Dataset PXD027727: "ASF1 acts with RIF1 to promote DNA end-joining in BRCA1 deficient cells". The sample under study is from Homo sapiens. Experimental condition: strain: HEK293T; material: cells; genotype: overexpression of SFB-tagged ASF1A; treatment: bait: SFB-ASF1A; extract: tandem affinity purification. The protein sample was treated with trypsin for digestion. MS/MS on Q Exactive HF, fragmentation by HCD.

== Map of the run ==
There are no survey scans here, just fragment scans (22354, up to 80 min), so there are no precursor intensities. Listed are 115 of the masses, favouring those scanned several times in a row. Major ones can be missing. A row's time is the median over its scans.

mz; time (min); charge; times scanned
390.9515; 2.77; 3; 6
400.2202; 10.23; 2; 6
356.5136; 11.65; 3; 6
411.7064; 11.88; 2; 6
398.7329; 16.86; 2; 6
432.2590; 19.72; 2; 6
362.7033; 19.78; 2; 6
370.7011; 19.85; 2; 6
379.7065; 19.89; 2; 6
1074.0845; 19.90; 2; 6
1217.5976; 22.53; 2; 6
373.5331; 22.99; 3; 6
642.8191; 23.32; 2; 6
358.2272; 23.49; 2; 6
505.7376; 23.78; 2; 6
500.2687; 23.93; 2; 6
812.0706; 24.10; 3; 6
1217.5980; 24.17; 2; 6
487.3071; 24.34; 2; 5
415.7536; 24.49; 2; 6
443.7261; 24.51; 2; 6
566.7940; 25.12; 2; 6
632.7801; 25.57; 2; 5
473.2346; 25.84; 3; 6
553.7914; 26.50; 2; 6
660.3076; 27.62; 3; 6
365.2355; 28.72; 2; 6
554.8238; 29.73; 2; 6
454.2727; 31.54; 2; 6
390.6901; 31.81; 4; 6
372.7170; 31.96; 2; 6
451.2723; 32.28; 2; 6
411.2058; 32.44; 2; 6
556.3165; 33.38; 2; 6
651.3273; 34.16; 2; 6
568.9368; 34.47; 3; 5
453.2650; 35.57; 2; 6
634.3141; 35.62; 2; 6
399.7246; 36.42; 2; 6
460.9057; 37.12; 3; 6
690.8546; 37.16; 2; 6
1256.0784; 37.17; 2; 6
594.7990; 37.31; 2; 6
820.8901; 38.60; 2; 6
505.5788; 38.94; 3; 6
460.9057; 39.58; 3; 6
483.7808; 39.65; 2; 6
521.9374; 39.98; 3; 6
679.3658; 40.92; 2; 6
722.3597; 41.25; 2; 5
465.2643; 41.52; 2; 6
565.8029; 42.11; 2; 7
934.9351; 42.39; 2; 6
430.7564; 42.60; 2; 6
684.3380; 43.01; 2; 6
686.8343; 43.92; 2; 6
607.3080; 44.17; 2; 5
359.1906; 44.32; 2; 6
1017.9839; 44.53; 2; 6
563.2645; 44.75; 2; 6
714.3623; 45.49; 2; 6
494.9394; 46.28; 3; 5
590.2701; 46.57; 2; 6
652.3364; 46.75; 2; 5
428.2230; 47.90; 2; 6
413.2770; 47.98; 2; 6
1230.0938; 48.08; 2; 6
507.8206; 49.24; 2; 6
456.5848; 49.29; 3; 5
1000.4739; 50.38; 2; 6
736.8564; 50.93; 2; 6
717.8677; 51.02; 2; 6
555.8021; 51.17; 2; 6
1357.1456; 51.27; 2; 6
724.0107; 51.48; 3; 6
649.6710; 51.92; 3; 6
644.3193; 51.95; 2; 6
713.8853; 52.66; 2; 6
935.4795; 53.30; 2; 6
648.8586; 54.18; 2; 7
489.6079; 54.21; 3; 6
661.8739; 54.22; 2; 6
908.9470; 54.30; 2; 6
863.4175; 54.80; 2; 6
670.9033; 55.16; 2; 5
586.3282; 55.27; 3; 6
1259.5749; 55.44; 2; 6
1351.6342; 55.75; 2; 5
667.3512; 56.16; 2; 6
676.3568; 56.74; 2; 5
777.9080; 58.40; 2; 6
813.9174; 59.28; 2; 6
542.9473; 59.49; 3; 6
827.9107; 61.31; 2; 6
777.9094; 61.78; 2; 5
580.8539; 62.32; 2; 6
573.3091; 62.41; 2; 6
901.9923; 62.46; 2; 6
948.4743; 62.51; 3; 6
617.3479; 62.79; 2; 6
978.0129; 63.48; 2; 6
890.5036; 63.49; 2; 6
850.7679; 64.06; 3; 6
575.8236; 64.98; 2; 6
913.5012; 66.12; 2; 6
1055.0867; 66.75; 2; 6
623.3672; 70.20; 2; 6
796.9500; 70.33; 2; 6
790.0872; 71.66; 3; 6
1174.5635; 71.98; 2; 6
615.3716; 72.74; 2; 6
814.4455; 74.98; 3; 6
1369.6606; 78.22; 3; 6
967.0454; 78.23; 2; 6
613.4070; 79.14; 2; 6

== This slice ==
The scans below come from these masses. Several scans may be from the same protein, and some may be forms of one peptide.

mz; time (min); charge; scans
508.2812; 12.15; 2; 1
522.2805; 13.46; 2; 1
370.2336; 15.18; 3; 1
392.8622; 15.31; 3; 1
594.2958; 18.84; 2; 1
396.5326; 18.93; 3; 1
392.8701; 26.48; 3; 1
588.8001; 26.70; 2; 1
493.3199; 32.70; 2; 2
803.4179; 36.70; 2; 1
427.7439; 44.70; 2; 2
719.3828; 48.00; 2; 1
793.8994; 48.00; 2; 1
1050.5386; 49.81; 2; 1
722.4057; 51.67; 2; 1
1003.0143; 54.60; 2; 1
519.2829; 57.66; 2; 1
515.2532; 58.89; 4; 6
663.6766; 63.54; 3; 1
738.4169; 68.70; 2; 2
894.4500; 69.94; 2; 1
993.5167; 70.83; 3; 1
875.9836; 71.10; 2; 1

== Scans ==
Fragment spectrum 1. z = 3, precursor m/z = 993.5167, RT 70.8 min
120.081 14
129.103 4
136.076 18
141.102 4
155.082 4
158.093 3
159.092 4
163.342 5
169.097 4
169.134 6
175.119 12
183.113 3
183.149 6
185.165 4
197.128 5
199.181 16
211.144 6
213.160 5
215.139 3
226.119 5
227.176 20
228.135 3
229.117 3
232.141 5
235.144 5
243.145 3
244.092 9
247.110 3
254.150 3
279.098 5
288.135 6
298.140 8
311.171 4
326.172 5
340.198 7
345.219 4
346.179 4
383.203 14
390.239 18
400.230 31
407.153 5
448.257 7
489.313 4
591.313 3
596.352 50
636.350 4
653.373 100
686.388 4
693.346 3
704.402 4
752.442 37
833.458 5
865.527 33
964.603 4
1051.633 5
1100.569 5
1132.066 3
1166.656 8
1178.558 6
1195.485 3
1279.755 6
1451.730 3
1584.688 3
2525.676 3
Rank 1: unassigned

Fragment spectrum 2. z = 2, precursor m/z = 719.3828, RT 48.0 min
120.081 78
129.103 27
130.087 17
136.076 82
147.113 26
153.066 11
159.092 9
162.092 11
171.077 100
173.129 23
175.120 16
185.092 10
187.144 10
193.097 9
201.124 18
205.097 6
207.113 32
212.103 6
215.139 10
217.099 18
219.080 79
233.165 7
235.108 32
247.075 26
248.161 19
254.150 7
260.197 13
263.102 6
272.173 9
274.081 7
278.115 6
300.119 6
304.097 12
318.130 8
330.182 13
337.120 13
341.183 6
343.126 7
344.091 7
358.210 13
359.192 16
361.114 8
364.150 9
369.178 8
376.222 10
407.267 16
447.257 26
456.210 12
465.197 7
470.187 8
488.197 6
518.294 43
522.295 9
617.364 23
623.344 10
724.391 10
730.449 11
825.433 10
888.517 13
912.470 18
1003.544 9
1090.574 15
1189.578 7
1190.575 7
Rank 1: FSLSDGTLVAAQTK
Estimated confidence: 0.99
From: Nuclear receptor coactivator 2 (NCOA2, Q15596)
Peak identities:
120.081 78 immonium F
129.103 27 y1-18
130.087 17 y1-17
136.076 82 unknown
147.113 26 y1
153.066 11 unknown
159.092 9 unknown
162.092 11 unknown
171.077 100 unknown
173.129 23 unknown
175.120 16 unknown
185.092 10 unknown
187.144 10 unknown
193.097 9 unknown
201.124 18 unknown
205.097 6 unknown
207.113 32 a2
212.103 6 unknown
215.139 10 unknown
217.099 18 b2-18
219.080 79 unknown
233.165 7 unknown
235.108 32 b2
247.075 26 unknown
248.161 19 y2
254.150 7 unknown
260.197 13 unknown
263.102 6 unknown
272.173 9 unknown
274.081 7 unknown
278.115 6 unknown
300.119 6 unknown
304.097 12 unknown
318.130 8 unknown
330.182 13 b3-18
337.120 13 unknown
341.183 6 unknown
343.126 7 unknown
344.091 7 unknown
358.210 13 y3-18
359.192 16 y3-17
361.114 8 unknown
364.150 9 unknown
369.178 8 unknown
376.222 10 y3
407.267 16 unknown
447.257 26 y4
456.210 12 unknown
465.197 7 unknown
470.187 8 unknown
488.197 6 unknown
518.294 43 y5
522.295 9 unknown
617.364 23 y6
623.344 10 unknown
724.391 10 unknown
730.449 11 y7
825.433 10 unknown
888.517 13 y9
912.470 18 unknown
1003.544 9 y10
1090.574 15 y11
1189.578 7 unknown
1190.575 7 unknown

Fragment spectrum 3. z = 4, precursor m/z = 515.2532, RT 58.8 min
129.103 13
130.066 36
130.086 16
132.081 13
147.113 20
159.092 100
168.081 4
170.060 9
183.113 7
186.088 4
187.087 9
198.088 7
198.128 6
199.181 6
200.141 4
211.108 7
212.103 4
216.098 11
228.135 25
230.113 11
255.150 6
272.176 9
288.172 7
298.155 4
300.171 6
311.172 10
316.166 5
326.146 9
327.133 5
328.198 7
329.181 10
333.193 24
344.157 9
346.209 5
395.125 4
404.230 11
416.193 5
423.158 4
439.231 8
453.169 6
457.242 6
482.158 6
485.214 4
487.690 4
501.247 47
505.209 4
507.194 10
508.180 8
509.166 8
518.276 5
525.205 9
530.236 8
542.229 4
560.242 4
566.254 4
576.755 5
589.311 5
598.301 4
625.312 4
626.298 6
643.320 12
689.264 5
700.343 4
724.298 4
Rank 1: unknown

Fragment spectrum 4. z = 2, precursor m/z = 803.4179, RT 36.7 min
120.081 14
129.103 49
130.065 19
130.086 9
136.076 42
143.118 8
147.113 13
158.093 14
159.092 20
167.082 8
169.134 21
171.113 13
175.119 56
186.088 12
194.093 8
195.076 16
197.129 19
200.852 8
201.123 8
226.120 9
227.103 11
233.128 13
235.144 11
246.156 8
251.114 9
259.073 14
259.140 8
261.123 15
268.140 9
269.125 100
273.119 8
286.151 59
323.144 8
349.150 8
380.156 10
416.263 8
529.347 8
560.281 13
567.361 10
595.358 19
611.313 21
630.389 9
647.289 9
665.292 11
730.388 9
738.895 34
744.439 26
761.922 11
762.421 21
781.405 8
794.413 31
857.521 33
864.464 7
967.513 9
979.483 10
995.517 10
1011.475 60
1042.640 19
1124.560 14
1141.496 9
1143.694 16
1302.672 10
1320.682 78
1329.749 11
Rank 1: ERPVLPSSESFTTR
Estimated confidence: 0.90
From: Nuclear receptor coactivator 2 (NCOA2, Q15596)
Peak identities:
120.081 14 immonium F
129.103 49 unknown
130.065 19 unknown
130.086 9 unknown
136.076 42 unknown
143.118 8 unknown
147.113 13 unknown
158.093 14 y1-17
159.092 20 unknown
167.082 8 unknown
169.134 21 int PV-28
171.113 13 unknown
175.119 56 y1
186.088 12 unknown
194.093 8 unknown
195.076 16 unknown
197.129 19 int PV
200.852 8 unknown
201.123 8 unknown
226.120 9 unknown
227.103 11 unknown
233.128 13 unknown
235.144 11 unknown
246.156 8 unknown
251.114 9 unknown
259.073 14 unknown
259.140 8 y2-17
261.123 15 unknown
268.140 9 b2-18
269.125 100 b2-17
273.119 8 unknown
286.151 59 b2
323.144 8 unknown
349.150 8 unknown
380.156 10 unknown
416.263 8 unknown
529.347 8 unknown
560.281 13 unknown
567.361 10 a5
595.358 19 b5
611.313 21 y5
630.389 9 unknown
647.289 9 unknown
665.292 11 unknown
730.388 9 y13-17^2
738.895 34 y13^2
744.439 26 unknown
761.922 11 unknown
762.421 21 b7-17
781.405 8 unknown
794.413 31 p-18^2
857.521 33 unknown
864.464 7 unknown
967.513 9 unknown
979.483 10 unknown
995.517 10 b9
1011.475 60 y9
1042.640 19 unknown
1124.560 14 y10
1141.496 9 unknown
1143.694 16 unknown
1302.672 10 y12-18
1320.682 78 y12
1329.749 11 unknown

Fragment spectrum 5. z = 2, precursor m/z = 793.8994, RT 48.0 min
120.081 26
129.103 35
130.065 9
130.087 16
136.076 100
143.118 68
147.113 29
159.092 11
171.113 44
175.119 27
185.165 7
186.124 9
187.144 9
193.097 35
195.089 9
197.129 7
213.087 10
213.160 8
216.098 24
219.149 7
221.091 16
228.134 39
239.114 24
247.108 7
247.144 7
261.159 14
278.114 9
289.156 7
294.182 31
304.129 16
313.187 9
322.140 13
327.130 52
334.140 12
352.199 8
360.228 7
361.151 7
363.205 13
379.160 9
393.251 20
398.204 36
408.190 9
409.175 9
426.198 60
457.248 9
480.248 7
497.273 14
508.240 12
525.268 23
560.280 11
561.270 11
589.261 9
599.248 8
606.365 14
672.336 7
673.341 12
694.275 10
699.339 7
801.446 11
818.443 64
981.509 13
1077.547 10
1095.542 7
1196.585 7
Rank 1: QLHMQLYPGWSAR
Estimated confidence: 0.60
From: Lymphoid enhancer-binding factor 1 (LEF1, Q9UJU2) (or a close relative), if the peptide is right
Peak identities:
120.081 26 unknown
129.103 35 unknown
130.065 9 unknown
130.087 16 unknown
136.076 100 immonium Y
143.118 68 unknown
147.113 29 unknown
159.092 11 immonium W
171.113 44 unknown
175.119 27 y1
185.165 7 unknown
186.124 9 unknown
187.144 9 unknown
193.097 35 unknown
195.089 9 unknown
197.129 7 unknown
213.087 10 unknown
213.160 8 unknown
216.098 24 unknown
219.149 7 unknown
221.091 16 unknown
228.134 39 unknown
239.114 24 unknown
247.108 7 unknown
247.144 7 unknown
261.159 14 unknown
278.114 9 unknown
289.156 7 unknown
294.182 31 unknown
304.129 16 unknown
313.187 9 unknown
322.140 13 unknown
327.130 52 unknown
334.140 12 unknown
352.199 8 unknown
360.228 7 unknown
361.151 7 unknown
363.205 13 unknown
379.160 9 unknown
393.251 20 unknown
398.204 36 unknown
408.190 9 unknown
409.175 9 unknown
426.198 60 unknown
457.248 9 unknown
480.248 7 unknown
497.273 14 unknown
508.240 12 unknown
525.268 23 unknown
560.280 11 unknown
561.270 11 unknown
589.261 9 unknown
599.248 8 unknown
606.365 14 unknown
672.336 7 unknown
673.341 12 y6
694.275 10 unknown
699.339 7 unknown
801.446 11 unknown
818.443 64 unknown
981.509 13 unknown
1077.547 10 y9
1095.542 7 unknown
1196.585 7 unknown

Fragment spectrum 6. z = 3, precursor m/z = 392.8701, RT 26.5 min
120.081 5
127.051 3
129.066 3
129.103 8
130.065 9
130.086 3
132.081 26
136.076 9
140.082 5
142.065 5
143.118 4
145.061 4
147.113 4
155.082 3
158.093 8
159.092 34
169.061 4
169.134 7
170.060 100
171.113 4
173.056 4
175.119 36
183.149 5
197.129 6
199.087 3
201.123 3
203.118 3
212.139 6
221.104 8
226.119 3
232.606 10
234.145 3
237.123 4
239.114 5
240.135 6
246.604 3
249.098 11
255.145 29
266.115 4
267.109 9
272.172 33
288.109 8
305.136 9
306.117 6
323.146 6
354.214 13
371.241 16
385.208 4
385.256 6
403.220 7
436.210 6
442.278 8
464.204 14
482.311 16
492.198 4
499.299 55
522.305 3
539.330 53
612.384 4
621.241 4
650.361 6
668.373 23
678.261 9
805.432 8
Rank 1: WGQHEGPLPR
Estimated confidence: 0.99
From: PAN2-PAN3 deadenylation complex subunit PAN3 (PAN3, Q58A45)
Peak identities:
120.081 5 unknown
127.051 3 unknown
129.066 3 unknown
129.103 8 unknown
130.065 9 unknown
130.086 3 unknown
132.081 26 unknown
136.076 9 unknown
140.082 5 unknown
142.065 5 unknown
143.118 4 unknown
145.061 4 unknown
147.113 4 unknown
155.082 3 unknown
158.093 8 y1-17
159.092 34 immonium W
169.061 4 unknown
169.134 7 unknown
170.060 100 unknown
171.113 4 unknown
173.056 4 unknown
175.119 36 y1
183.149 5 unknown
197.129 6 unknown
199.087 3 unknown
201.123 3 unknown
203.118 3 unknown
212.139 6 unknown
221.104 8 unknown
226.119 3 unknown
232.606 10 unknown
234.145 3 unknown
237.123 4 unknown
239.114 5 unknown
240.135 6 unknown
246.604 3 b4-17^2
249.098 11 unknown
255.145 29 y2-17
266.115 4 unknown
267.109 9 unknown
272.172 33 y2
288.109 8 unknown
305.136 9 unknown
306.117 6 unknown
323.146 6 int GQH
354.214 13 unknown
371.241 16 unknown
385.208 4 unknown
385.256 6 y3
403.220 7 y7^2
436.210 6 unknown
442.278 8 unknown
464.204 14 unknown
482.311 16 y4
492.198 4 b4-17
499.299 55 unknown
522.305 3 y5-17
539.330 53 y5
612.384 4 unknown
621.241 4 b5-17
650.361 6 y6-18
668.373 23 y6
678.261 9 b6-17
805.432 8 y7

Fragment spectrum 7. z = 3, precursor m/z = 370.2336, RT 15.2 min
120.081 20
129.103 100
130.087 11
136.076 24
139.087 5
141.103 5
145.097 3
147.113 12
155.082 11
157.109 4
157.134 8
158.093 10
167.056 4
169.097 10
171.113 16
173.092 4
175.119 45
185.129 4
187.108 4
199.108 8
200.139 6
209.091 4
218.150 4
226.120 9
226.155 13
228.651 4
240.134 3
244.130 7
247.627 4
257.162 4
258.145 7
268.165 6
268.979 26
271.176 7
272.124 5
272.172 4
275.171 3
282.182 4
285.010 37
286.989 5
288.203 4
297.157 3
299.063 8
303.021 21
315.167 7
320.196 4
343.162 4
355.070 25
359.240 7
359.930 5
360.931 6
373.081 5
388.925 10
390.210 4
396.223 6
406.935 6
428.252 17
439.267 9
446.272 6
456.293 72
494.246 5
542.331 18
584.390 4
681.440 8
Rank 1: LAKDPKPAIR
Estimated confidence: 0.99
From: Nondiscriminating glutamyl-tRNA synthetase EARS2, mitochondrial (EARS2, Q5JPH6)
Peak identities:
120.081 20 unknown
129.103 100 unknown
130.087 11 unknown
136.076 24 unknown
139.087 5 unknown
141.103 5 unknown
145.097 3 unknown
147.113 12 unknown
155.082 11 unknown
157.109 4 y1-18
157.134 8 a2
158.093 10 y1-17
167.056 4 unknown
169.097 10 unknown
171.113 16 unknown
173.092 4 unknown
175.119 45 y1
185.129 4 b2
187.108 4 unknown
199.108 8 unknown
200.139 6 unknown
209.091 4 unknown
218.150 4 unknown
226.120 9 unknown
226.155 13 unknown
228.651 4 y4^2
240.134 3 unknown
244.130 7 unknown
247.627 4 unknown
257.162 4 unknown
258.145 7 unknown
268.165 6 unknown
268.979 26 unknown
271.176 7 y2-17
272.124 5 unknown
272.172 4 unknown
275.171 3 unknown
282.182 4 int PAI
285.010 37 unknown
286.989 5 unknown
288.203 4 y2
297.157 3 unknown
299.063 8 unknown
303.021 21 unknown
315.167 7 int AKD
320.196 4 unknown
343.162 4 unknown
355.070 25 unknown
359.240 7 y3
359.930 5 unknown
360.931 6 unknown
373.081 5 unknown
388.925 10 unknown
390.210 4 unknown
396.223 6 unknown
406.935 6 unknown
428.252 17 b4
439.267 9 y4-17
446.272 6 unknown
456.293 72 y4
494.246 5 unknown
542.331 18 unknown
584.390 4 y5
681.440 8 y6

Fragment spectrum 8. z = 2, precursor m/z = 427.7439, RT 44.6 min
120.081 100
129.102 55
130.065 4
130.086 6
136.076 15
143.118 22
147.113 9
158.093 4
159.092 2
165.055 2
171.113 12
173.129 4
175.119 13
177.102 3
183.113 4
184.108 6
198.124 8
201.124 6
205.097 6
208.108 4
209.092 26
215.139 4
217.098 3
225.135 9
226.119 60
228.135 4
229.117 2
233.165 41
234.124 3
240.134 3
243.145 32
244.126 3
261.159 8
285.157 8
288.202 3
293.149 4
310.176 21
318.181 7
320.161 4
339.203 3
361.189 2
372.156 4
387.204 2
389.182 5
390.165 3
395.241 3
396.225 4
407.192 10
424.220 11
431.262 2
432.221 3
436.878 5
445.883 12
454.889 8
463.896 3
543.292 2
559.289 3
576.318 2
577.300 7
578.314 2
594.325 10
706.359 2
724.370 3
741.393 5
Rank 1: IFGINKY
Estimated confidence: 0.98
From: ORM1-like protein 1 (ORMDL1, Q9P0S3) (or a close relative)
Peak identities:
120.081 100 immonium F
129.102 55 unknown
130.065 4 unknown
130.086 6 unknown
136.076 15 immonium Y
143.118 22 int GI-28
147.113 9 unknown
158.093 4 unknown
159.092 2 unknown
165.055 2 unknown
171.113 12 int GI
173.129 4 unknown
175.119 13 unknown
177.102 3 int FG-28
183.113 4 unknown
184.108 6 unknown
198.124 8 unknown
201.124 6 unknown
205.097 6 int FG
208.108 4 unknown
209.092 26 unknown
215.139 4 unknown
217.098 3 unknown
225.135 9 unknown
226.119 60 unknown
228.135 4 int IN
229.117 2 unknown
233.165 41 a2
234.124 3 unknown
240.134 3 unknown
243.145 32 int NK
244.126 3 unknown
261.159 8 b2
285.157 8 int GIN
288.202 3 unknown
293.149 4 y2-17
310.176 21 y2
318.181 7 b3
320.161 4 unknown
339.203 3 unknown
361.189 2 unknown
372.156 4 unknown
387.204 2 unknown
389.182 5 unknown
390.165 3 unknown
395.241 3 unknown
396.225 4 unknown
407.192 10 y3-17
424.220 11 y3
431.262 2 b4
432.221 3 int FGIN
436.878 5 unknown
445.883 12 unknown
454.889 8 unknown
463.896 3 unknown
543.292 2 unknown
559.289 3 unknown
576.318 2 unknown
577.300 7 y5-17
578.314 2 unknown
594.325 10 y5
706.359 2 unknown
724.370 3 y6-17
741.393 5 y6

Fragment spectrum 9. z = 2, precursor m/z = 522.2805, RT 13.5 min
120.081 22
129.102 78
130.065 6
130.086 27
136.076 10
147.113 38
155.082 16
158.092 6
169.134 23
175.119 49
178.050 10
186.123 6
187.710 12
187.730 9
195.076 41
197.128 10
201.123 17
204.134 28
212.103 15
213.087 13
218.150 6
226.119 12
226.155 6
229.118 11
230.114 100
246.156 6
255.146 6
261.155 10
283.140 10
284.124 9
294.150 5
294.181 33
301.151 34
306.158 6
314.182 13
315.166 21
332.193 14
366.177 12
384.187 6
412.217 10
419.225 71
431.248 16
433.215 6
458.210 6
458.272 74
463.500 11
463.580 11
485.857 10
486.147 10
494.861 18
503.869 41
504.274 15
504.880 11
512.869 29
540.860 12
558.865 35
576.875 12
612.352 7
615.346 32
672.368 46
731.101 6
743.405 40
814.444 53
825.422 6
Rank 1: TQAAGPVSQGK
Estimated confidence: 0.99
From: Histone acetyltransferase p300 (EP300, Q09472)
Peak identities:
120.081 22 unknown
129.102 78 y1-18
130.065 6 unknown
130.086 27 y1-17
136.076 10 unknown
147.113 38 y1
155.082 16 int GP
158.092 6 unknown
169.134 23 int PV-28
175.119 49 unknown
178.050 10 unknown
186.123 6 y2-18
187.710 12 unknown
187.730 9 unknown
195.076 41 unknown
197.128 10 int PV
201.123 17 unknown
204.134 28 y2
212.103 15 b2-18
213.087 13 b2-17
218.150 6 unknown
226.119 12 int AGP
226.155 6 unknown
229.118 11 unknown
230.114 100 b2
246.156 6 unknown
255.146 6 unknown
261.155 10 unknown
283.140 10 b3-18
284.124 9 b3-17
294.150 5 unknown
294.181 33 unknown
301.151 34 b3
306.158 6 unknown
314.182 13 y3-18
315.166 21 y3-17
332.193 14 y3
366.177 12 unknown
384.187 6 unknown
412.217 10 int PVSQ
419.225 71 y4
431.248 16 unknown
433.215 6 unknown
458.210 6 unknown
458.272 74 unknown
463.500 11 unknown
463.580 11 unknown
485.857 10 unknown
486.147 10 unknown
494.861 18 unknown
503.869 41 unknown
504.274 15 unknown
504.880 11 unknown
512.869 29 unknown
540.860 12 unknown
558.865 35 unknown
576.875 12 unknown
612.352 7 unknown
615.346 32 y6
672.368 46 y7
731.101 6 unknown
743.405 40 y8
814.444 53 y9
825.422 6 unknown

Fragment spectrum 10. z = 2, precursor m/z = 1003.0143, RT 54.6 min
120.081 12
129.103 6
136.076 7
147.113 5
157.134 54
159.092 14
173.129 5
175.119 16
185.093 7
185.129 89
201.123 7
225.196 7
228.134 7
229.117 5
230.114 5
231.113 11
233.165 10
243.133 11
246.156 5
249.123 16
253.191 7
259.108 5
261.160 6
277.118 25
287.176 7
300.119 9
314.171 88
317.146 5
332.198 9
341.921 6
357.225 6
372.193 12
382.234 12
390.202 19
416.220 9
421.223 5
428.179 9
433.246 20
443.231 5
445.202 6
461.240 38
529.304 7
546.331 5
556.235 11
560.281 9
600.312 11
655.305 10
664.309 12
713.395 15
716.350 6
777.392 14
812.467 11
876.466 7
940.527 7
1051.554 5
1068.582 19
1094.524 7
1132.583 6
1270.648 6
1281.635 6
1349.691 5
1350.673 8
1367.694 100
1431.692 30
Rank 1: ALEFIPSDQQVINEM[Oxidation]VR
Estimated confidence: 0.99
From: Isoform 2 of Pumilio homolog 1 (PUM1, Q14671-2)
Peak identities:
120.081 12 immonium F
129.103 6 unknown
136.076 7 unknown
147.113 5 unknown
157.134 54 a2
159.092 14 unknown
173.129 5 unknown
175.119 16 y1
185.093 7 int PS
185.129 89 b2
201.123 7 unknown
225.196 7 unknown
228.134 7 int QV
229.117 5 unknown
230.114 5 unknown
231.113 11 unknown
233.165 10 int FI-28
243.133 11 int LE
246.156 5 unknown
249.123 16 int EF-28
253.191 7 unknown
259.108 5 int EF-18
261.160 6 int FI
277.118 25 int EF
287.176 7 unknown
300.119 9 int PSD
314.171 88 b3
317.146 5 unknown
332.198 9 unknown
341.921 6 unknown
357.225 6 y3-64
372.193 12 int LEF-18
382.234 12 unknown
390.202 19 int LEF
416.220 9 unknown
421.223 5 y3
428.179 9 int PSDQ
433.246 20 a4
443.231 5 b4-18
445.202 6 unknown
461.240 38 b4
529.304 7 unknown
546.331 5 unknown
556.235 11 int PSDQQ
560.281 9 unknown
600.312 11 y5-64
655.305 10 int PSDQQV
664.309 12 y5
713.395 15 y6-64
716.350 6 y12^2
777.392 14 y6
812.467 11 y7-64
876.466 7 y7
940.527 7 y8-64
1051.554 5 unknown
1068.582 19 y9-64
1094.524 7 unknown
1132.583 6 y9
1270.648 6 y11-64
1281.635 6 unknown
1349.691 5 unknown
1350.673 8 unknown
1367.694 100 y12-64
1431.692 30 y12

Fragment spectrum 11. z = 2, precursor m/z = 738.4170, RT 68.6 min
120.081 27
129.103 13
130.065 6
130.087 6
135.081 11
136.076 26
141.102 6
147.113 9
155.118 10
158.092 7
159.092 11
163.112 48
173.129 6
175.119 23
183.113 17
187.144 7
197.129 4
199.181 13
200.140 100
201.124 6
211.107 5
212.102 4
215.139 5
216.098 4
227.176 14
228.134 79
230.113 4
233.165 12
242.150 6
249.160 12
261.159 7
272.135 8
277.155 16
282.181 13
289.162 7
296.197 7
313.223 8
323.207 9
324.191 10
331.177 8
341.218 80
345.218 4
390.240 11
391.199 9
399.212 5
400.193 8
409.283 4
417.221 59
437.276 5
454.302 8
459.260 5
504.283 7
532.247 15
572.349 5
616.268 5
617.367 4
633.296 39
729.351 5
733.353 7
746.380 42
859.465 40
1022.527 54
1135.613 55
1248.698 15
Rank 1: NLILYLLTDQNR
Estimated confidence: 0.99
From: PAN2-PAN3 deadenylation complex subunit PAN3 (PAN3, Q58A45)
Peak identities:
120.081 27 unknown
129.103 13 unknown
130.065 6 unknown
130.087 6 unknown
135.081 11 unknown
136.076 26 immonium Y
141.102 6 unknown
147.113 9 unknown
155.118 10 unknown
158.092 7 y1-17
159.092 11 unknown
163.112 48 unknown
173.129 6 unknown
175.119 23 y1
183.113 17 unknown
187.144 7 int LT-28
197.129 4 int LT-18
199.181 13 int LI-28
200.140 100 a2
201.124 6 unknown
211.107 5 b2-17
212.102 4 unknown
215.139 5 int LT
216.098 4 unknown
227.176 14 int LI
228.134 79 b2
230.113 4 unknown
233.165 12 unknown
242.150 6 unknown
249.160 12 int LY-28
261.159 7 unknown
272.135 8 y2-17
277.155 16 int LY
282.181 13 unknown
289.162 7 y2
296.197 7 unknown
313.223 8 a3
323.207 9 b3-18
324.191 10 b3-17
331.177 8 unknown
341.218 80 b3
345.218 4 unknown
390.240 11 int ILY
391.199 9 unknown
399.212 5 y3-18
400.193 8 y3-17
409.283 4 unknown
417.221 59 y3
437.276 5 b4-17
454.302 8 b4
459.260 5 unknown
504.283 7 unknown
532.247 15 y4
572.349 5 unknown
616.268 5 y5-17
617.367 4 b5
633.296 39 y5
729.351 5 y6-17
733.353 7 unknown
746.380 42 y6
859.465 40 y7
1022.527 54 y8
1135.613 55 y9
1248.698 15 y10

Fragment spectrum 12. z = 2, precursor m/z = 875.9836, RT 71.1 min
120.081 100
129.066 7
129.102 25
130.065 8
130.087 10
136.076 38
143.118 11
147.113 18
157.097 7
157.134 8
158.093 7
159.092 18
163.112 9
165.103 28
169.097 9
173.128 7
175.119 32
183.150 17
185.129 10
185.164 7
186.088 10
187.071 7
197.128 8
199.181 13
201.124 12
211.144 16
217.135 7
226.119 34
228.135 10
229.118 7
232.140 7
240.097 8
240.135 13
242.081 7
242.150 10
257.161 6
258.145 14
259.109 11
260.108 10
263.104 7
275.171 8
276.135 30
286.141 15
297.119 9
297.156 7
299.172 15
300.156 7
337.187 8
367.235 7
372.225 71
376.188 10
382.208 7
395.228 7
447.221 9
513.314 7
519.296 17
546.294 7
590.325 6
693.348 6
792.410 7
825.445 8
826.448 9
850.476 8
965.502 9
Rank 1: FQQGLLVDFLAFPQK
Estimated confidence: 0.99
From: Spindle assembly abnormal protein 6 homolog (SASS6, Q6UVJ0)
Peak identities:
120.081 100 immonium F
129.066 7 unknown
129.102 25 y1-18
130.065 8 unknown
130.087 10 y1-17
136.076 38 unknown
143.118 11 unknown
147.113 18 y1
157.097 7 unknown
157.134 8 unknown
158.093 7 unknown
159.092 18 unknown
163.112 9 unknown
165.103 28 unknown
169.097 9 unknown
173.128 7 unknown
175.119 32 unknown
183.150 17 unknown
185.129 10 unknown
185.164 7 unknown
186.088 10 unknown
187.071 7 unknown
197.128 8 unknown
199.181 13 unknown
201.124 12 unknown
211.144 16 unknown
217.135 7 unknown
226.119 34 unknown
228.135 10 unknown
229.118 7 unknown
232.140 7 unknown
240.097 8 unknown
240.135 13 unknown
242.081 7 unknown
242.150 10 unknown
257.161 6 y2-18
258.145 14 y2-17
259.109 11 b2-17
260.108 10 unknown
263.104 7 unknown
275.171 8 y2
276.135 30 b2
286.141 15 unknown
297.119 9 unknown
297.156 7 unknown
299.172 15 int QGL
300.156 7 unknown
337.187 8 unknown
367.235 7 unknown
372.225 71 y3
376.188 10 int DFL
382.208 7 unknown
395.228 7 unknown
447.221 9 int DFLA
513.314 7 unknown
519.296 17 y4
546.294 7 unknown
590.325 6 y5
693.348 6 unknown
792.410 7 unknown
825.445 8 unknown
826.448 9 unknown
850.476 8 y7
965.502 9 y8

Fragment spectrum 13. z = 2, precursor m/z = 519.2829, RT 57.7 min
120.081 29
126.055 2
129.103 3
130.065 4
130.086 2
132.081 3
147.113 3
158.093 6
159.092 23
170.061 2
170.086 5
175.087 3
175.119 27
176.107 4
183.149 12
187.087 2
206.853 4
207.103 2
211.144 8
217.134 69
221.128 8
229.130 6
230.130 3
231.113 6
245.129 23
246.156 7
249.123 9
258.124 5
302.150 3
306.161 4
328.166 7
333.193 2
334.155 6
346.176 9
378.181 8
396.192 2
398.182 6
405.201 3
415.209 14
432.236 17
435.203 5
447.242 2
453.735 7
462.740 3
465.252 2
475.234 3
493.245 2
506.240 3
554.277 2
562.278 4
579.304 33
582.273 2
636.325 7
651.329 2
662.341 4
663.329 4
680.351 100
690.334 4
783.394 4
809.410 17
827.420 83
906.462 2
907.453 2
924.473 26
Rank 1: IPFTFWAR
Estimated confidence: 0.99
From: Melanoma-associated antigen D1 (MAGED1, Q9Y5V3)
Peak identities:
120.081 29 immonium F
126.055 2 unknown
129.103 3 unknown
130.065 4 unknown
130.086 2 unknown
132.081 3 unknown
147.113 3 unknown
158.093 6 y1-17
159.092 23 immonium W
170.061 2 unknown
170.086 5 unknown
175.087 3 unknown
175.119 27 y1
176.107 4 unknown
183.149 12 a2
187.087 2 unknown
206.853 4 unknown
207.103 2 unknown
211.144 8 b2
217.134 69 int PF-28
221.128 8 int FT-28
229.130 6 y2-17
230.130 3 int WA-28
231.113 6 int FT-18
245.129 23 int PF
246.156 7 y2
249.123 9 int FT
258.124 5 int WA
302.150 3 unknown
306.161 4 int FW-28
328.166 7 int PFT-18
333.193 2 unknown
334.155 6 int FW
346.176 9 int PFT
378.181 8 int FTF-18
396.192 2 int FTF
398.182 6 unknown
405.201 3 unknown
415.209 14 y3-17
432.236 17 y3
435.203 5 int TFW
447.242 2 unknown
453.735 7 y7-18^2
462.740 3 y7^2
465.252 2 unknown
475.234 3 unknown
493.245 2 int PFTF
506.240 3 int TFWA
554.277 2 unknown
562.278 4 y4-17
579.304 33 y4
582.273 2 int FTFW
636.325 7 unknown
651.329 2 unknown
662.341 4 y5-18
663.329 4 y5-17
680.351 100 y5
690.334 4 unknown
783.394 4 unknown
809.410 17 y6-18
827.420 83 y6
906.462 2 y7-18
907.453 2 y7-17
924.473 26 y7

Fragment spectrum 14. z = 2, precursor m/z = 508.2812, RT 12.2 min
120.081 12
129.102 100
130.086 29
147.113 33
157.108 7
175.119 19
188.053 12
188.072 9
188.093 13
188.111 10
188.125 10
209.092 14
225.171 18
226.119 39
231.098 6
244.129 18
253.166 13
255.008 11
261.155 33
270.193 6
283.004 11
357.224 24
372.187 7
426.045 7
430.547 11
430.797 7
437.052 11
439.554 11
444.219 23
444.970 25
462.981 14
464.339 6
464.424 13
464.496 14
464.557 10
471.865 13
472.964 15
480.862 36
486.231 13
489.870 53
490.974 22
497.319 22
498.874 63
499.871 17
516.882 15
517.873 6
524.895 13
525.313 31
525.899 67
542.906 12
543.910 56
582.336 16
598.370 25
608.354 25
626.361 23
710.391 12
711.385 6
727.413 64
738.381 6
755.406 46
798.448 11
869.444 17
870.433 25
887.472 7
Rank 1: RLSPATENK
Estimated confidence: 0.99
From: Nuclear pore complex protein Nup93 (NUP93, Q8N1F7)
Peak identities:
120.081 12 unknown
129.102 100 y1-18
130.086 29 y1-17
147.113 33 y1
157.108 7 unknown
175.119 19 unknown
188.053 12 unknown
188.072 9 unknown
188.093 13 unknown
188.111 10 unknown
188.125 10 unknown
209.092 14 unknown
225.171 18 unknown
226.119 39 unknown
231.098 6 unknown
244.129 18 y2-17
253.166 13 b2-17
255.008 11 unknown
261.155 33 y2
270.193 6 b2
283.004 11 unknown
357.224 24 b3
372.187 7 y3-18
426.045 7 unknown
430.547 11 unknown
430.797 7 unknown
437.052 11 unknown
439.554 11 unknown
444.219 23 unknown
444.970 25 unknown
462.981 14 unknown
464.339 6 unknown
464.424 13 unknown
464.496 14 unknown
464.557 10 unknown
471.865 13 unknown
472.964 15 unknown
480.862 36 unknown
486.231 13 unknown
489.870 53 unknown
490.974 22 unknown
497.319 22 a5
498.874 63 unknown
499.871 17 unknown
516.882 15 unknown
517.873 6 unknown
524.895 13 unknown
525.313 31 b5
525.899 67 unknown
542.906 12 unknown
543.910 56 unknown
582.336 16 unknown
598.370 25 a6
608.354 25 b6-18
626.361 23 b6
710.391 12 unknown
711.385 6 unknown
727.413 64 a7
738.381 6 b7-17
755.406 46 b7
798.448 11 unknown
869.444 17 b8
870.433 25 unknown
887.472 7 unknown

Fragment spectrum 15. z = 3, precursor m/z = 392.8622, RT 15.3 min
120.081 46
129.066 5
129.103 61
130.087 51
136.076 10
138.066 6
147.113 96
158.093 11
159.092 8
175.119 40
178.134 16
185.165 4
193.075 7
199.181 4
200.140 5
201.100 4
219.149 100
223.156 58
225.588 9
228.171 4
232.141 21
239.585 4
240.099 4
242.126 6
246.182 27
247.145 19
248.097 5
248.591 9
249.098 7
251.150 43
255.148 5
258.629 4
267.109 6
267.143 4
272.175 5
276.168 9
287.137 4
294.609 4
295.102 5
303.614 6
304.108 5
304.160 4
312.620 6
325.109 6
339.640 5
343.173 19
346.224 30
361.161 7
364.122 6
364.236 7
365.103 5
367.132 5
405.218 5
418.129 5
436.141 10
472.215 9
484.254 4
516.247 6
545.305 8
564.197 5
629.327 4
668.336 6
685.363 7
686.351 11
Rank 1: none found

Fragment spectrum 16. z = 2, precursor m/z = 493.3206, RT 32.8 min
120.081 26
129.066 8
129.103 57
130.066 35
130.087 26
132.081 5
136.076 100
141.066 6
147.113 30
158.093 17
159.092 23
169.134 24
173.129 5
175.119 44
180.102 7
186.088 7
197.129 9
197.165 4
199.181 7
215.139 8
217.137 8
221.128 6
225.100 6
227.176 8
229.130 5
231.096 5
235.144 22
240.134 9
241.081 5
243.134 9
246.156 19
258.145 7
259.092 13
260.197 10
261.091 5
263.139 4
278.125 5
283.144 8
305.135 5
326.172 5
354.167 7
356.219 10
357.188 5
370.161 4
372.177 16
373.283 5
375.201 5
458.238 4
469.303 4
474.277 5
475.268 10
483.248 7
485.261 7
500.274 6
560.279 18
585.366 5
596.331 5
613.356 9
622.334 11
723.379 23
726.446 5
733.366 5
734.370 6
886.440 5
Rank 1: KEEILLIK
Estimated confidence: 0.80
From: Multifunctional protein CAD (CAD, P27708), if the peptide is right
Peak identities:
120.081 26 unknown
129.066 8 unknown
129.103 57 y1-18
130.066 35 unknown
130.087 26 y1-17
132.081 5 unknown
136.076 100 unknown
141.066 6 unknown
147.113 30 y1
158.093 17 unknown
159.092 23 unknown
169.134 24 unknown
173.129 5 unknown
175.119 44 unknown
180.102 7 unknown
186.088 7 unknown
197.129 9 unknown
197.165 4 unknown
199.181 7 unknown
215.139 8 unknown
217.137 8 unknown
221.128 6 unknown
225.100 6 unknown
227.176 8 unknown
229.130 5 unknown
231.096 5 unknown
235.144 22 unknown
240.134 9 b2-18
241.081 5 unknown
243.134 9 unknown
246.156 19 unknown
258.145 7 b2
259.092 13 unknown
260.197 10 y2
261.091 5 unknown
263.139 4 unknown
278.125 5 unknown
283.144 8 unknown
305.135 5 unknown
326.172 5 unknown
354.167 7 unknown
356.219 10 unknown
357.188 5 unknown
370.161 4 b3-17
372.177 16 unknown
373.283 5 y3
375.201 5 unknown
458.238 4 unknown
469.303 4 unknown
474.277 5 unknown
475.268 10 unknown
483.248 7 b4-17
485.261 7 unknown
500.274 6 b4
560.279 18 unknown
585.366 5 a5
596.331 5 b5-17
613.356 9 b5
622.334 11 unknown
723.379 23 unknown
726.446 5 b6
733.366 5 unknown
734.370 6 unknown
886.440 5 unknown

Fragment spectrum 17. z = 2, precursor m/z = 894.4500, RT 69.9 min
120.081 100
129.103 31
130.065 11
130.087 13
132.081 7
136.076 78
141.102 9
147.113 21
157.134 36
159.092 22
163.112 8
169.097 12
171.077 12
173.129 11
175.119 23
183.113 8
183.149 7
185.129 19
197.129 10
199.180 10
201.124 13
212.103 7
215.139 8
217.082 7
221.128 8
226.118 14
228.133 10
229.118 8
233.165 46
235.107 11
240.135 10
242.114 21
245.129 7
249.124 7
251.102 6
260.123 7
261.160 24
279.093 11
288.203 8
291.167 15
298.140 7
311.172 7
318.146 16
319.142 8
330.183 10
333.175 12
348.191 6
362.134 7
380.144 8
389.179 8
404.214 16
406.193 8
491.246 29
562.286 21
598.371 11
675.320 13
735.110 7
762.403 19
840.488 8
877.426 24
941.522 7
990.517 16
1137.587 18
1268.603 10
Rank 1: LFSTAMFLDSLASAGEK
Estimated confidence: 0.99
From: Zinc finger homeobox protein 4 (ZFHX4, Q86UP3)
Peak identities:
120.081 100 immonium F
129.103 31 y1-18
130.065 11 unknown
130.087 13 y1-17
132.081 7 unknown
136.076 78 unknown
141.102 9 unknown
147.113 21 y1
157.134 36 unknown
159.092 22 unknown
163.112 8 unknown
169.097 12 unknown
171.077 12 unknown
173.129 11 unknown
175.119 23 unknown
183.113 8 unknown
183.149 7 unknown
185.129 19 unknown
197.129 10 unknown
199.180 10 unknown
201.124 13 unknown
212.103 7 unknown
215.139 8 unknown
217.082 7 unknown
221.128 8 unknown
226.118 14 unknown
228.133 10 unknown
229.118 8 unknown
233.165 46 a2
235.107 11 unknown
240.135 10 unknown
242.114 21 int STA-18
245.129 7 unknown
249.124 7 unknown
251.102 6 unknown
260.123 7 int STA
261.160 24 b2
279.093 11 unknown
288.203 8 unknown
291.167 15 unknown
298.140 7 unknown
311.172 7 unknown
318.146 16 unknown
319.142 8 unknown
330.183 10 b3-18
333.175 12 y3
348.191 6 b3
362.134 7 unknown
380.144 8 unknown
389.179 8 unknown
404.214 16 y4
406.193 8 unknown
491.246 29 y5
562.286 21 y6
598.371 11 unknown
675.320 13 unknown
735.110 7 unknown
762.403 19 y8
840.488 8 unknown
877.426 24 y9
941.522 7 unknown
990.517 16 y10
1137.587 18 y11
1268.603 10 y12

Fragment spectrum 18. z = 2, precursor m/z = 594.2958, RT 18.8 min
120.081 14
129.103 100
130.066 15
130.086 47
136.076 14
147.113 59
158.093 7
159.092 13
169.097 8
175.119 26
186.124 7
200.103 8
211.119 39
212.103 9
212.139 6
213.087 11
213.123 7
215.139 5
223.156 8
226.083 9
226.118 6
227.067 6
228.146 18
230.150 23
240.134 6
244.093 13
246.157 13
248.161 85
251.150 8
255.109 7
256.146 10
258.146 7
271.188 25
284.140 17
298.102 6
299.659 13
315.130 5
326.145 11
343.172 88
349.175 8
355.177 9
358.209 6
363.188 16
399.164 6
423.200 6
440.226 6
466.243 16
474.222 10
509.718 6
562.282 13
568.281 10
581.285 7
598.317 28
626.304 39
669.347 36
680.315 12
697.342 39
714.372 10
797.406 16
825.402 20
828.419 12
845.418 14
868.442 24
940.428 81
Rank 1: ARDPWAQDTK
Estimated confidence: 0.99
From: Chromatin assembly factor 1 subunit A (CHAF1A, Q13111)
Peak identities:
120.081 14 unknown
129.103 100 y1-18
130.066 15 unknown
130.086 47 y1-17
136.076 14 unknown
147.113 59 y1
158.093 7 unknown
159.092 13 immonium W
169.097 8 unknown
175.119 26 unknown
186.124 7 unknown
200.103 8 int AQ
211.119 39 b2-17
212.103 9 unknown
212.139 6 unknown
213.087 11 int DP
213.123 7 unknown
215.139 5 unknown
223.156 8 unknown
226.083 9 unknown
226.118 6 unknown
227.067 6 unknown
228.146 18 b2
230.150 23 y2-18
240.134 6 unknown
244.093 13 int QD
246.157 13 unknown
248.161 85 y2
251.150 8 unknown
255.109 7 unknown
256.146 10 int PW-28
258.146 7 unknown
271.188 25 unknown
284.140 17 int PW
298.102 6 unknown
299.659 13 unknown
315.130 5 int AQD
326.145 11 b3-17
343.172 88 b3
349.175 8 b6^2
355.177 9 int PWA
358.209 6 unknown
363.188 16 y3
399.164 6 int DPW
423.200 6 b4-17
440.226 6 b4
466.243 16 unknown
474.222 10 y4-17
509.718 6 unknown
562.282 13 y5
568.281 10 unknown
581.285 7 unknown
598.317 28 unknown
626.304 39 b5
669.347 36 a6
680.315 12 b6-17
697.342 39 b6
714.372 10 unknown
797.406 16 a7
825.402 20 b7
828.419 12 unknown
845.418 14 y7
868.442 24 unknown
940.428 81 b8

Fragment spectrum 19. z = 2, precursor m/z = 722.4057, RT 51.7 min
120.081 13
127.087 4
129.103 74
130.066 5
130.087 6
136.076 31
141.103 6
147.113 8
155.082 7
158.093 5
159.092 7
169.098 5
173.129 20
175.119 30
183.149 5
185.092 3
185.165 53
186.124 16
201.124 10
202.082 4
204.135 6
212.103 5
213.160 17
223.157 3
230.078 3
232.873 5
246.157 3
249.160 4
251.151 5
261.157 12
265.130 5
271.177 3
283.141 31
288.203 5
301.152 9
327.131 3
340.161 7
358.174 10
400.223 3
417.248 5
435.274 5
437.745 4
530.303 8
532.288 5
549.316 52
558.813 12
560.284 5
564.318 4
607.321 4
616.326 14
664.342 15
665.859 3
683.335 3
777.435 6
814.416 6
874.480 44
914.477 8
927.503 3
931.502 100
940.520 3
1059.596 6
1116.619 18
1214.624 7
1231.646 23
Rank 1: LVN[Deamidated]GKGPLDNFLR
Estimated confidence: 0.99
From: Chromatin assembly factor 1 subunit A (CHAF1A, Q13111)
Peak identities:
120.081 13 immonium F
127.087 4 int GP-28
129.103 74 unknown
130.066 5 unknown
130.087 6 unknown
136.076 31 unknown
141.103 6 unknown
147.113 8 unknown
155.082 7 int GP
158.093 5 y1-17
159.092 7 unknown
169.098 5 unknown
173.129 20 unknown
175.119 30 y1
183.149 5 unknown
185.092 3 unknown
185.165 53 a2
186.124 16 int GK
201.124 10 unknown
202.082 4 int DN-28
204.135 6 unknown
212.103 5 unknown
213.160 17 b2
223.157 3 unknown
230.078 3 int DN
232.873 5 unknown
246.157 3 unknown
249.160 4 unknown
251.151 5 unknown
261.157 12 unknown
265.130 5 unknown
271.177 3 y2-17
283.141 31 unknown
288.203 5 y2
301.152 9 int N[Deamidated]GK
327.131 3 unknown
340.161 7 unknown
358.174 10 int N[Deamidated]GKG
400.223 3 int VN[Deamidated]GK
417.248 5 unknown
435.274 5 y3
437.745 4 y7^2
530.303 8 y9^2
532.288 5 y4-17
549.316 52 y4
558.813 12 y10^2
560.284 5 unknown
564.318 4 unknown
607.321 4 y11-18^2
616.326 14 y11^2
664.342 15 y5
665.859 3 y12^2
683.335 3 unknown
777.435 6 y6
814.416 6 unknown
874.480 44 y7
914.477 8 y8-17
927.503 3 unknown
931.502 100 y8
940.520 3 unknown
1059.596 6 y9
1116.619 18 y10
1214.624 7 y11-17
1231.646 23 y11

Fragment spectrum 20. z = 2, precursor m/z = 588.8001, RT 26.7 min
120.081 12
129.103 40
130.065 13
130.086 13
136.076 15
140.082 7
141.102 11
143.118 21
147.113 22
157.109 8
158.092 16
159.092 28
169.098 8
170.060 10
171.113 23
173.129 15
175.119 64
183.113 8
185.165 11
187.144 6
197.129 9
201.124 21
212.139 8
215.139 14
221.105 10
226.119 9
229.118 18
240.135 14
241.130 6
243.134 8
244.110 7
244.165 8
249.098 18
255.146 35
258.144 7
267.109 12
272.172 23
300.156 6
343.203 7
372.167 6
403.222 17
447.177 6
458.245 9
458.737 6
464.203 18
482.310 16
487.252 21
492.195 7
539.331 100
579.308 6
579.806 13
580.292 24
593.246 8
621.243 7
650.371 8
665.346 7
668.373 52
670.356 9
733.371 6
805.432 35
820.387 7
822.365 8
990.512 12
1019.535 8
Same neutral mass as scan 6, at another charge and at about the same time. Recurring here: that scan's y1, y2, y4, y5, y6, y7 and y7^2.
Rank 1: WGQHEGPLPR
Estimated confidence: 0.99
From: PAN2-PAN3 deadenylation complex subunit PAN3 (PAN3, Q58A45)
Peak identities:
120.081 12 unknown
129.103 40 unknown
130.065 13 unknown
130.086 13 unknown
136.076 15 unknown
140.082 7 unknown
141.102 11 unknown
143.118 21 unknown
147.113 22 unknown
157.109 8 y1-18
158.092 16 y1-17
159.092 28 immonium W
169.098 8 unknown
170.060 10 unknown
171.113 23 unknown
173.129 15 unknown
175.119 64 y1
183.113 8 unknown
185.165 11 unknown
187.144 6 unknown
197.129 9 unknown
201.124 21 unknown
212.139 8 unknown
215.139 14 unknown
221.105 10 unknown
226.119 9 unknown
229.118 18 unknown
240.135 14 unknown
241.130 6 unknown
243.134 8 unknown
244.110 7 b2
244.165 8 unknown
249.098 18 int HE-18
255.146 35 y2-17
258.144 7 unknown
267.109 12 int HE
272.172 23 y2
300.156 6 unknown
343.203 7 unknown
372.167 6 b3
403.222 17 y7^2
447.177 6 unknown
458.245 9 y8-18^2
458.737 6 y8-17^2
464.203 18 unknown
482.310 16 y4
487.252 21 y9-17^2
492.195 7 b4-17
539.331 100 y5
579.308 6 unknown
579.806 13 unknown
580.292 24 p-17^2
593.246 8 unknown
621.243 7 b5-17
650.371 8 unknown
665.346 7 unknown
668.373 52 y6
670.356 9 unknown
733.371 6 unknown
805.432 35 y7
820.387 7 unknown
822.365 8 unknown
990.512 12 y9
1019.535 8 unknown

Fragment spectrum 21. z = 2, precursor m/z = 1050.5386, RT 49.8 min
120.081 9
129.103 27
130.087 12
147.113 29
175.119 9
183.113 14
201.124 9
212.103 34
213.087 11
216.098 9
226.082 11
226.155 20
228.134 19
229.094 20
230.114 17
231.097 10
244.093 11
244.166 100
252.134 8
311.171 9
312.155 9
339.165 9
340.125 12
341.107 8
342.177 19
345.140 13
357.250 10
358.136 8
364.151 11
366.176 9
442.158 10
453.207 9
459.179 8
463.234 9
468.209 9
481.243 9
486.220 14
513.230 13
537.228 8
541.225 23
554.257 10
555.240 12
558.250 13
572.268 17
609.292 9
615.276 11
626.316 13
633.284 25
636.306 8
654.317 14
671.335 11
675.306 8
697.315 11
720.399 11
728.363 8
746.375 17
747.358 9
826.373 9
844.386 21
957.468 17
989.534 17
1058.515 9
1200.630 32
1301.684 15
Rank 1: VTENNLQTPNPTASEFIPK
Estimated confidence: 0.99
From: PAN2-PAN3 deadenylation complex subunit PAN3 (PAN3, Q58A45)
Peak identities:
120.081 9 immonium F
129.103 27 y1-18
130.087 12 y1-17
147.113 29 y1
175.119 9 unknown
183.113 14 b2-18
201.124 9 b2
212.103 34 unknown
213.087 11 unknown
216.098 9 unknown
226.082 11 unknown
226.155 20 y2-18
228.134 19 unknown
229.094 20 unknown
230.114 17 unknown
231.097 10 unknown
244.093 11 unknown
244.166 100 y2
252.134 8 unknown
311.171 9 unknown
312.155 9 b3-18
339.165 9 unknown
340.125 12 int ENN-18
341.107 8 unknown
342.177 19 int NNL
345.140 13 int TEN
357.250 10 y3
358.136 8 int ENN
364.151 11 int SEF
366.176 9 unknown
442.158 10 unknown
453.207 9 unknown
459.179 8 unknown
463.234 9 unknown
468.209 9 unknown
481.243 9 int PNPTA
486.220 14 int PTASE
513.230 13 unknown
537.228 8 unknown
541.225 23 b5-17
554.257 10 unknown
555.240 12 unknown
558.250 13 b5
572.268 17 unknown
609.292 9 unknown
615.276 11 unknown
626.316 13 unknown
633.284 25 int PTASEF
636.306 8 unknown
654.317 14 b6-17
671.335 11 b6
675.306 8 unknown
697.315 11 unknown
720.399 11 y6
728.363 8 unknown
746.375 17 unknown
747.358 9 unknown
826.373 9 unknown
844.386 21 unknown
957.468 17 unknown
989.534 17 y9
1058.515 9 unknown
1200.630 32 y11
1301.684 15 y12

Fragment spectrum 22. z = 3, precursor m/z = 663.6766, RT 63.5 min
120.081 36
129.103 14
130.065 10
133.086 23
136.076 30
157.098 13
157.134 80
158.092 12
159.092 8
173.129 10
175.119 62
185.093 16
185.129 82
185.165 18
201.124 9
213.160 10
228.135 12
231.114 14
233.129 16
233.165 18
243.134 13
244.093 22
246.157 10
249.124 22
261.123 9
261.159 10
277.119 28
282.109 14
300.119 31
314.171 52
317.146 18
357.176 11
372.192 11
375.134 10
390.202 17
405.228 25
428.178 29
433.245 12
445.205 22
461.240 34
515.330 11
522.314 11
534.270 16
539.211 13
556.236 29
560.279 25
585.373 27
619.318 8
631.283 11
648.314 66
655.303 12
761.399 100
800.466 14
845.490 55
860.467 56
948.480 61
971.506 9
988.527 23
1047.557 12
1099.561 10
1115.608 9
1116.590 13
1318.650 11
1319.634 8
Compared with scan 10, this peptide measures about 16.01 Da lighter. Shared peaks include that scan's b2, b3, b4 and y1. Shifted by that mass: that scan's y5 to 648.314, y6 to 761.399, y7 to 860.467, y9 to 1116.590.
Rank 1: ALEFIPSDQQVINEMVR
Estimated confidence: 0.99
From: Isoform 2 of Pumilio homolog 1 (PUM1, Q14671-2)
Peak identities:
120.081 36 immonium F
129.103 14 unknown
130.065 10 unknown
133.086 23 unknown
136.076 30 unknown
157.098 13 int PS-28
157.134 80 a2
158.092 12 y1-17
159.092 8 unknown
173.129 10 unknown
175.119 62 y1
185.093 16 int PS
185.129 82 b2
185.165 18 int VI-28
201.124 9 unknown
213.160 10 int VI
228.135 12 int QV
231.114 14 unknown
233.129 16 unknown
233.165 18 int FI-28
243.134 13 int LE
244.093 22 int DQ
246.157 10 unknown
249.124 22 int EF-28
261.123 9 unknown
261.159 10 int FI
277.119 28 int EF
282.109 14 int PSD-18
300.119 31 int PSD
314.171 52 b3
317.146 18 unknown
357.176 11 int INE
372.192 11 int LEF-18
375.134 10 int NEM
390.202 17 int LEF
405.228 25 y3
428.178 29 int PSDQ
433.245 12 a4
445.205 22 unknown
461.240 34 b4
515.330 11 unknown
522.314 11 unknown
534.270 16 y4
539.211 13 unknown
556.236 29 int PSDQQ
560.279 25 unknown
585.373 27 unknown
619.318 8 unknown
631.283 11 y5-17
648.314 66 y5
655.303 12 int PSDQQV
761.399 100 y6
800.466 14 unknown
845.490 55 unknown
860.467 56 y7
948.480 61 unknown
971.506 9 y8-17
988.527 23 y8
1047.557 12 unknown
1099.561 10 y9-17
1115.608 9 unknown
1116.590 13 y9
1318.650 11 y11
1319.634 8 unknown

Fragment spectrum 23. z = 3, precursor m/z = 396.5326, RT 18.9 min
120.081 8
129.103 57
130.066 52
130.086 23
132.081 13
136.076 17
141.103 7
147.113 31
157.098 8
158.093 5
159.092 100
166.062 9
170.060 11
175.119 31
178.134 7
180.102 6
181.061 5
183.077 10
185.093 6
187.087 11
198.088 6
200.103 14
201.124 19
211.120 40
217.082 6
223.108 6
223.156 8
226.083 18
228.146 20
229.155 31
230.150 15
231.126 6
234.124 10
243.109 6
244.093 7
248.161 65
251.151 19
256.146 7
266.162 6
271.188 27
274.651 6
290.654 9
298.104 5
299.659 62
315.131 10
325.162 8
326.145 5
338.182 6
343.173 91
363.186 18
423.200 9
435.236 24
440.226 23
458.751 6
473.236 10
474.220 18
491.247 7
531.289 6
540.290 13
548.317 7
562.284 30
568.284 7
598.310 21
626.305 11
Same neutral mass as scan 18, at another charge and at about the same time. Shared peaks include that scan's b2, b3, b4, b5, y1, y2, y3 and y5.
Rank 1: ARDPWAQDTK
Estimated confidence: 0.99
From: Chromatin assembly factor 1 subunit A (CHAF1A, Q13111)
Peak identities:
120.081 8 unknown
129.103 57 y1-18
130.066 52 unknown
130.086 23 y1-17
132.081 13 unknown
136.076 17 unknown
141.103 7 unknown
147.113 31 y1
157.098 8 unknown
158.093 5 unknown
159.092 100 immonium W
166.062 9 unknown
170.060 11 unknown
175.119 31 unknown
178.134 7 unknown
180.102 6 unknown
181.061 5 unknown
183.077 10 unknown
185.093 6 unknown
187.087 11 unknown
198.088 6 unknown
200.103 14 int AQ
201.124 19 unknown
211.120 40 b2-17
217.082 6 int DT
223.108 6 unknown
223.156 8 unknown
226.083 18 unknown
228.146 20 b2
229.155 31 unknown
230.150 15 y2-18
231.126 6 unknown
234.124 10 unknown
243.109 6 unknown
244.093 7 int QD
248.161 65 y2
251.151 19 unknown
256.146 7 unknown
266.162 6 unknown
271.188 27 unknown
274.651 6 unknown
290.654 9 unknown
298.104 5 unknown
299.659 62 unknown
315.131 10 int AQD
325.162 8 b3-18
326.145 5 b3-17
338.182 6 unknown
343.173 91 b3
363.186 18 y3
423.200 9 b4-17
435.236 24 unknown
440.226 23 b4
458.751 6 unknown
473.236 10 y4-18
474.220 18 y4-17
491.247 7 y4
531.289 6 unknown
540.290 13 unknown
548.317 7 unknown
562.284 30 y5
568.284 7 unknown
598.310 21 a5
626.305 11 b5

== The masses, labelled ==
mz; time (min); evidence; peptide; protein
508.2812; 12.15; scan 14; RLSPATENK; NUP93
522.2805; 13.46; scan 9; TQAAGPVSQGK; EP300
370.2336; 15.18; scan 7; LAKDPKPAIR; EARS2
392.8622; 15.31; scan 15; unknown; -
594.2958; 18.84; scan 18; ARDPWAQDTK; CHAF1A
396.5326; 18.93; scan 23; ARDPWAQDTK; CHAF1A
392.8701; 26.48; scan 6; WGQHEGPLPR; PAN3
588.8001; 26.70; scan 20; WGQHEGPLPR; PAN3
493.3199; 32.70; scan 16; KEEILLIK (uncertain); CAD, if the peptide is right
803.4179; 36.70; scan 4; ERPVLPSSESFTTR; NCOA2
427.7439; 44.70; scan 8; IFGINKY; ORMDL1 (or a close relative)
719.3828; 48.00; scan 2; FSLSDGTLVAAQTK; NCOA2
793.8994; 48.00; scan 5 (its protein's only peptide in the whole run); QLHMQLYPGWSAR (uncertain); LEF1 (or a close relative), if the peptide is right (rests on one peptide)
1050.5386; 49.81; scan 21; VTENNLQTPNPTASEFIPK; PAN3
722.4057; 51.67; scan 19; LVN[Deamidated]GKGPLDNFLR; CHAF1A
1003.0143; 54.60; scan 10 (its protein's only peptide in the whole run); ALEFIPSDQQVINEM[Oxidation]VR; PUM1 (rests on one peptide)
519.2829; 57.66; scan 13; IPFTFWAR; MAGED1
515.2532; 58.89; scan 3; unknown; -
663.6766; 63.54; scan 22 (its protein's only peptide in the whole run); ALEFIPSDQQVINEMVR; PUM1 (rests on one peptide)
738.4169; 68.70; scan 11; NLILYLLTDQNR; PAN3
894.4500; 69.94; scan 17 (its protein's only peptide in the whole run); LFSTAMFLDSLASAGEK; ZFHX4 (rests on one peptide)
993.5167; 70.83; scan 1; unknown; -
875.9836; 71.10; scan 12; FQQGLLVDFLAFPQK; SASS6

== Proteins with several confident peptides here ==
- Scans 2 and 4: 2 peptides of Nuclear receptor coactivator 2 (NCOA2, Q15596). These scans cover residues 260-273 and 339-352 of its 1464 residues.
- Scans 6, 11, 20 and 21: 3 peptides of PAN2-PAN3 deadenylation complex subunit PAN3 (PAN3, Q58A45). These scans cover residues 278-296, 597-606 and 727-738 of its 887 residues.
- Scans 18, 19 and 23: 2 peptides of Chromatin assembly factor 1 subunit A (CHAF1A, Q13111). These scans cover residues 91-103 and 583-592 of its 956 residues.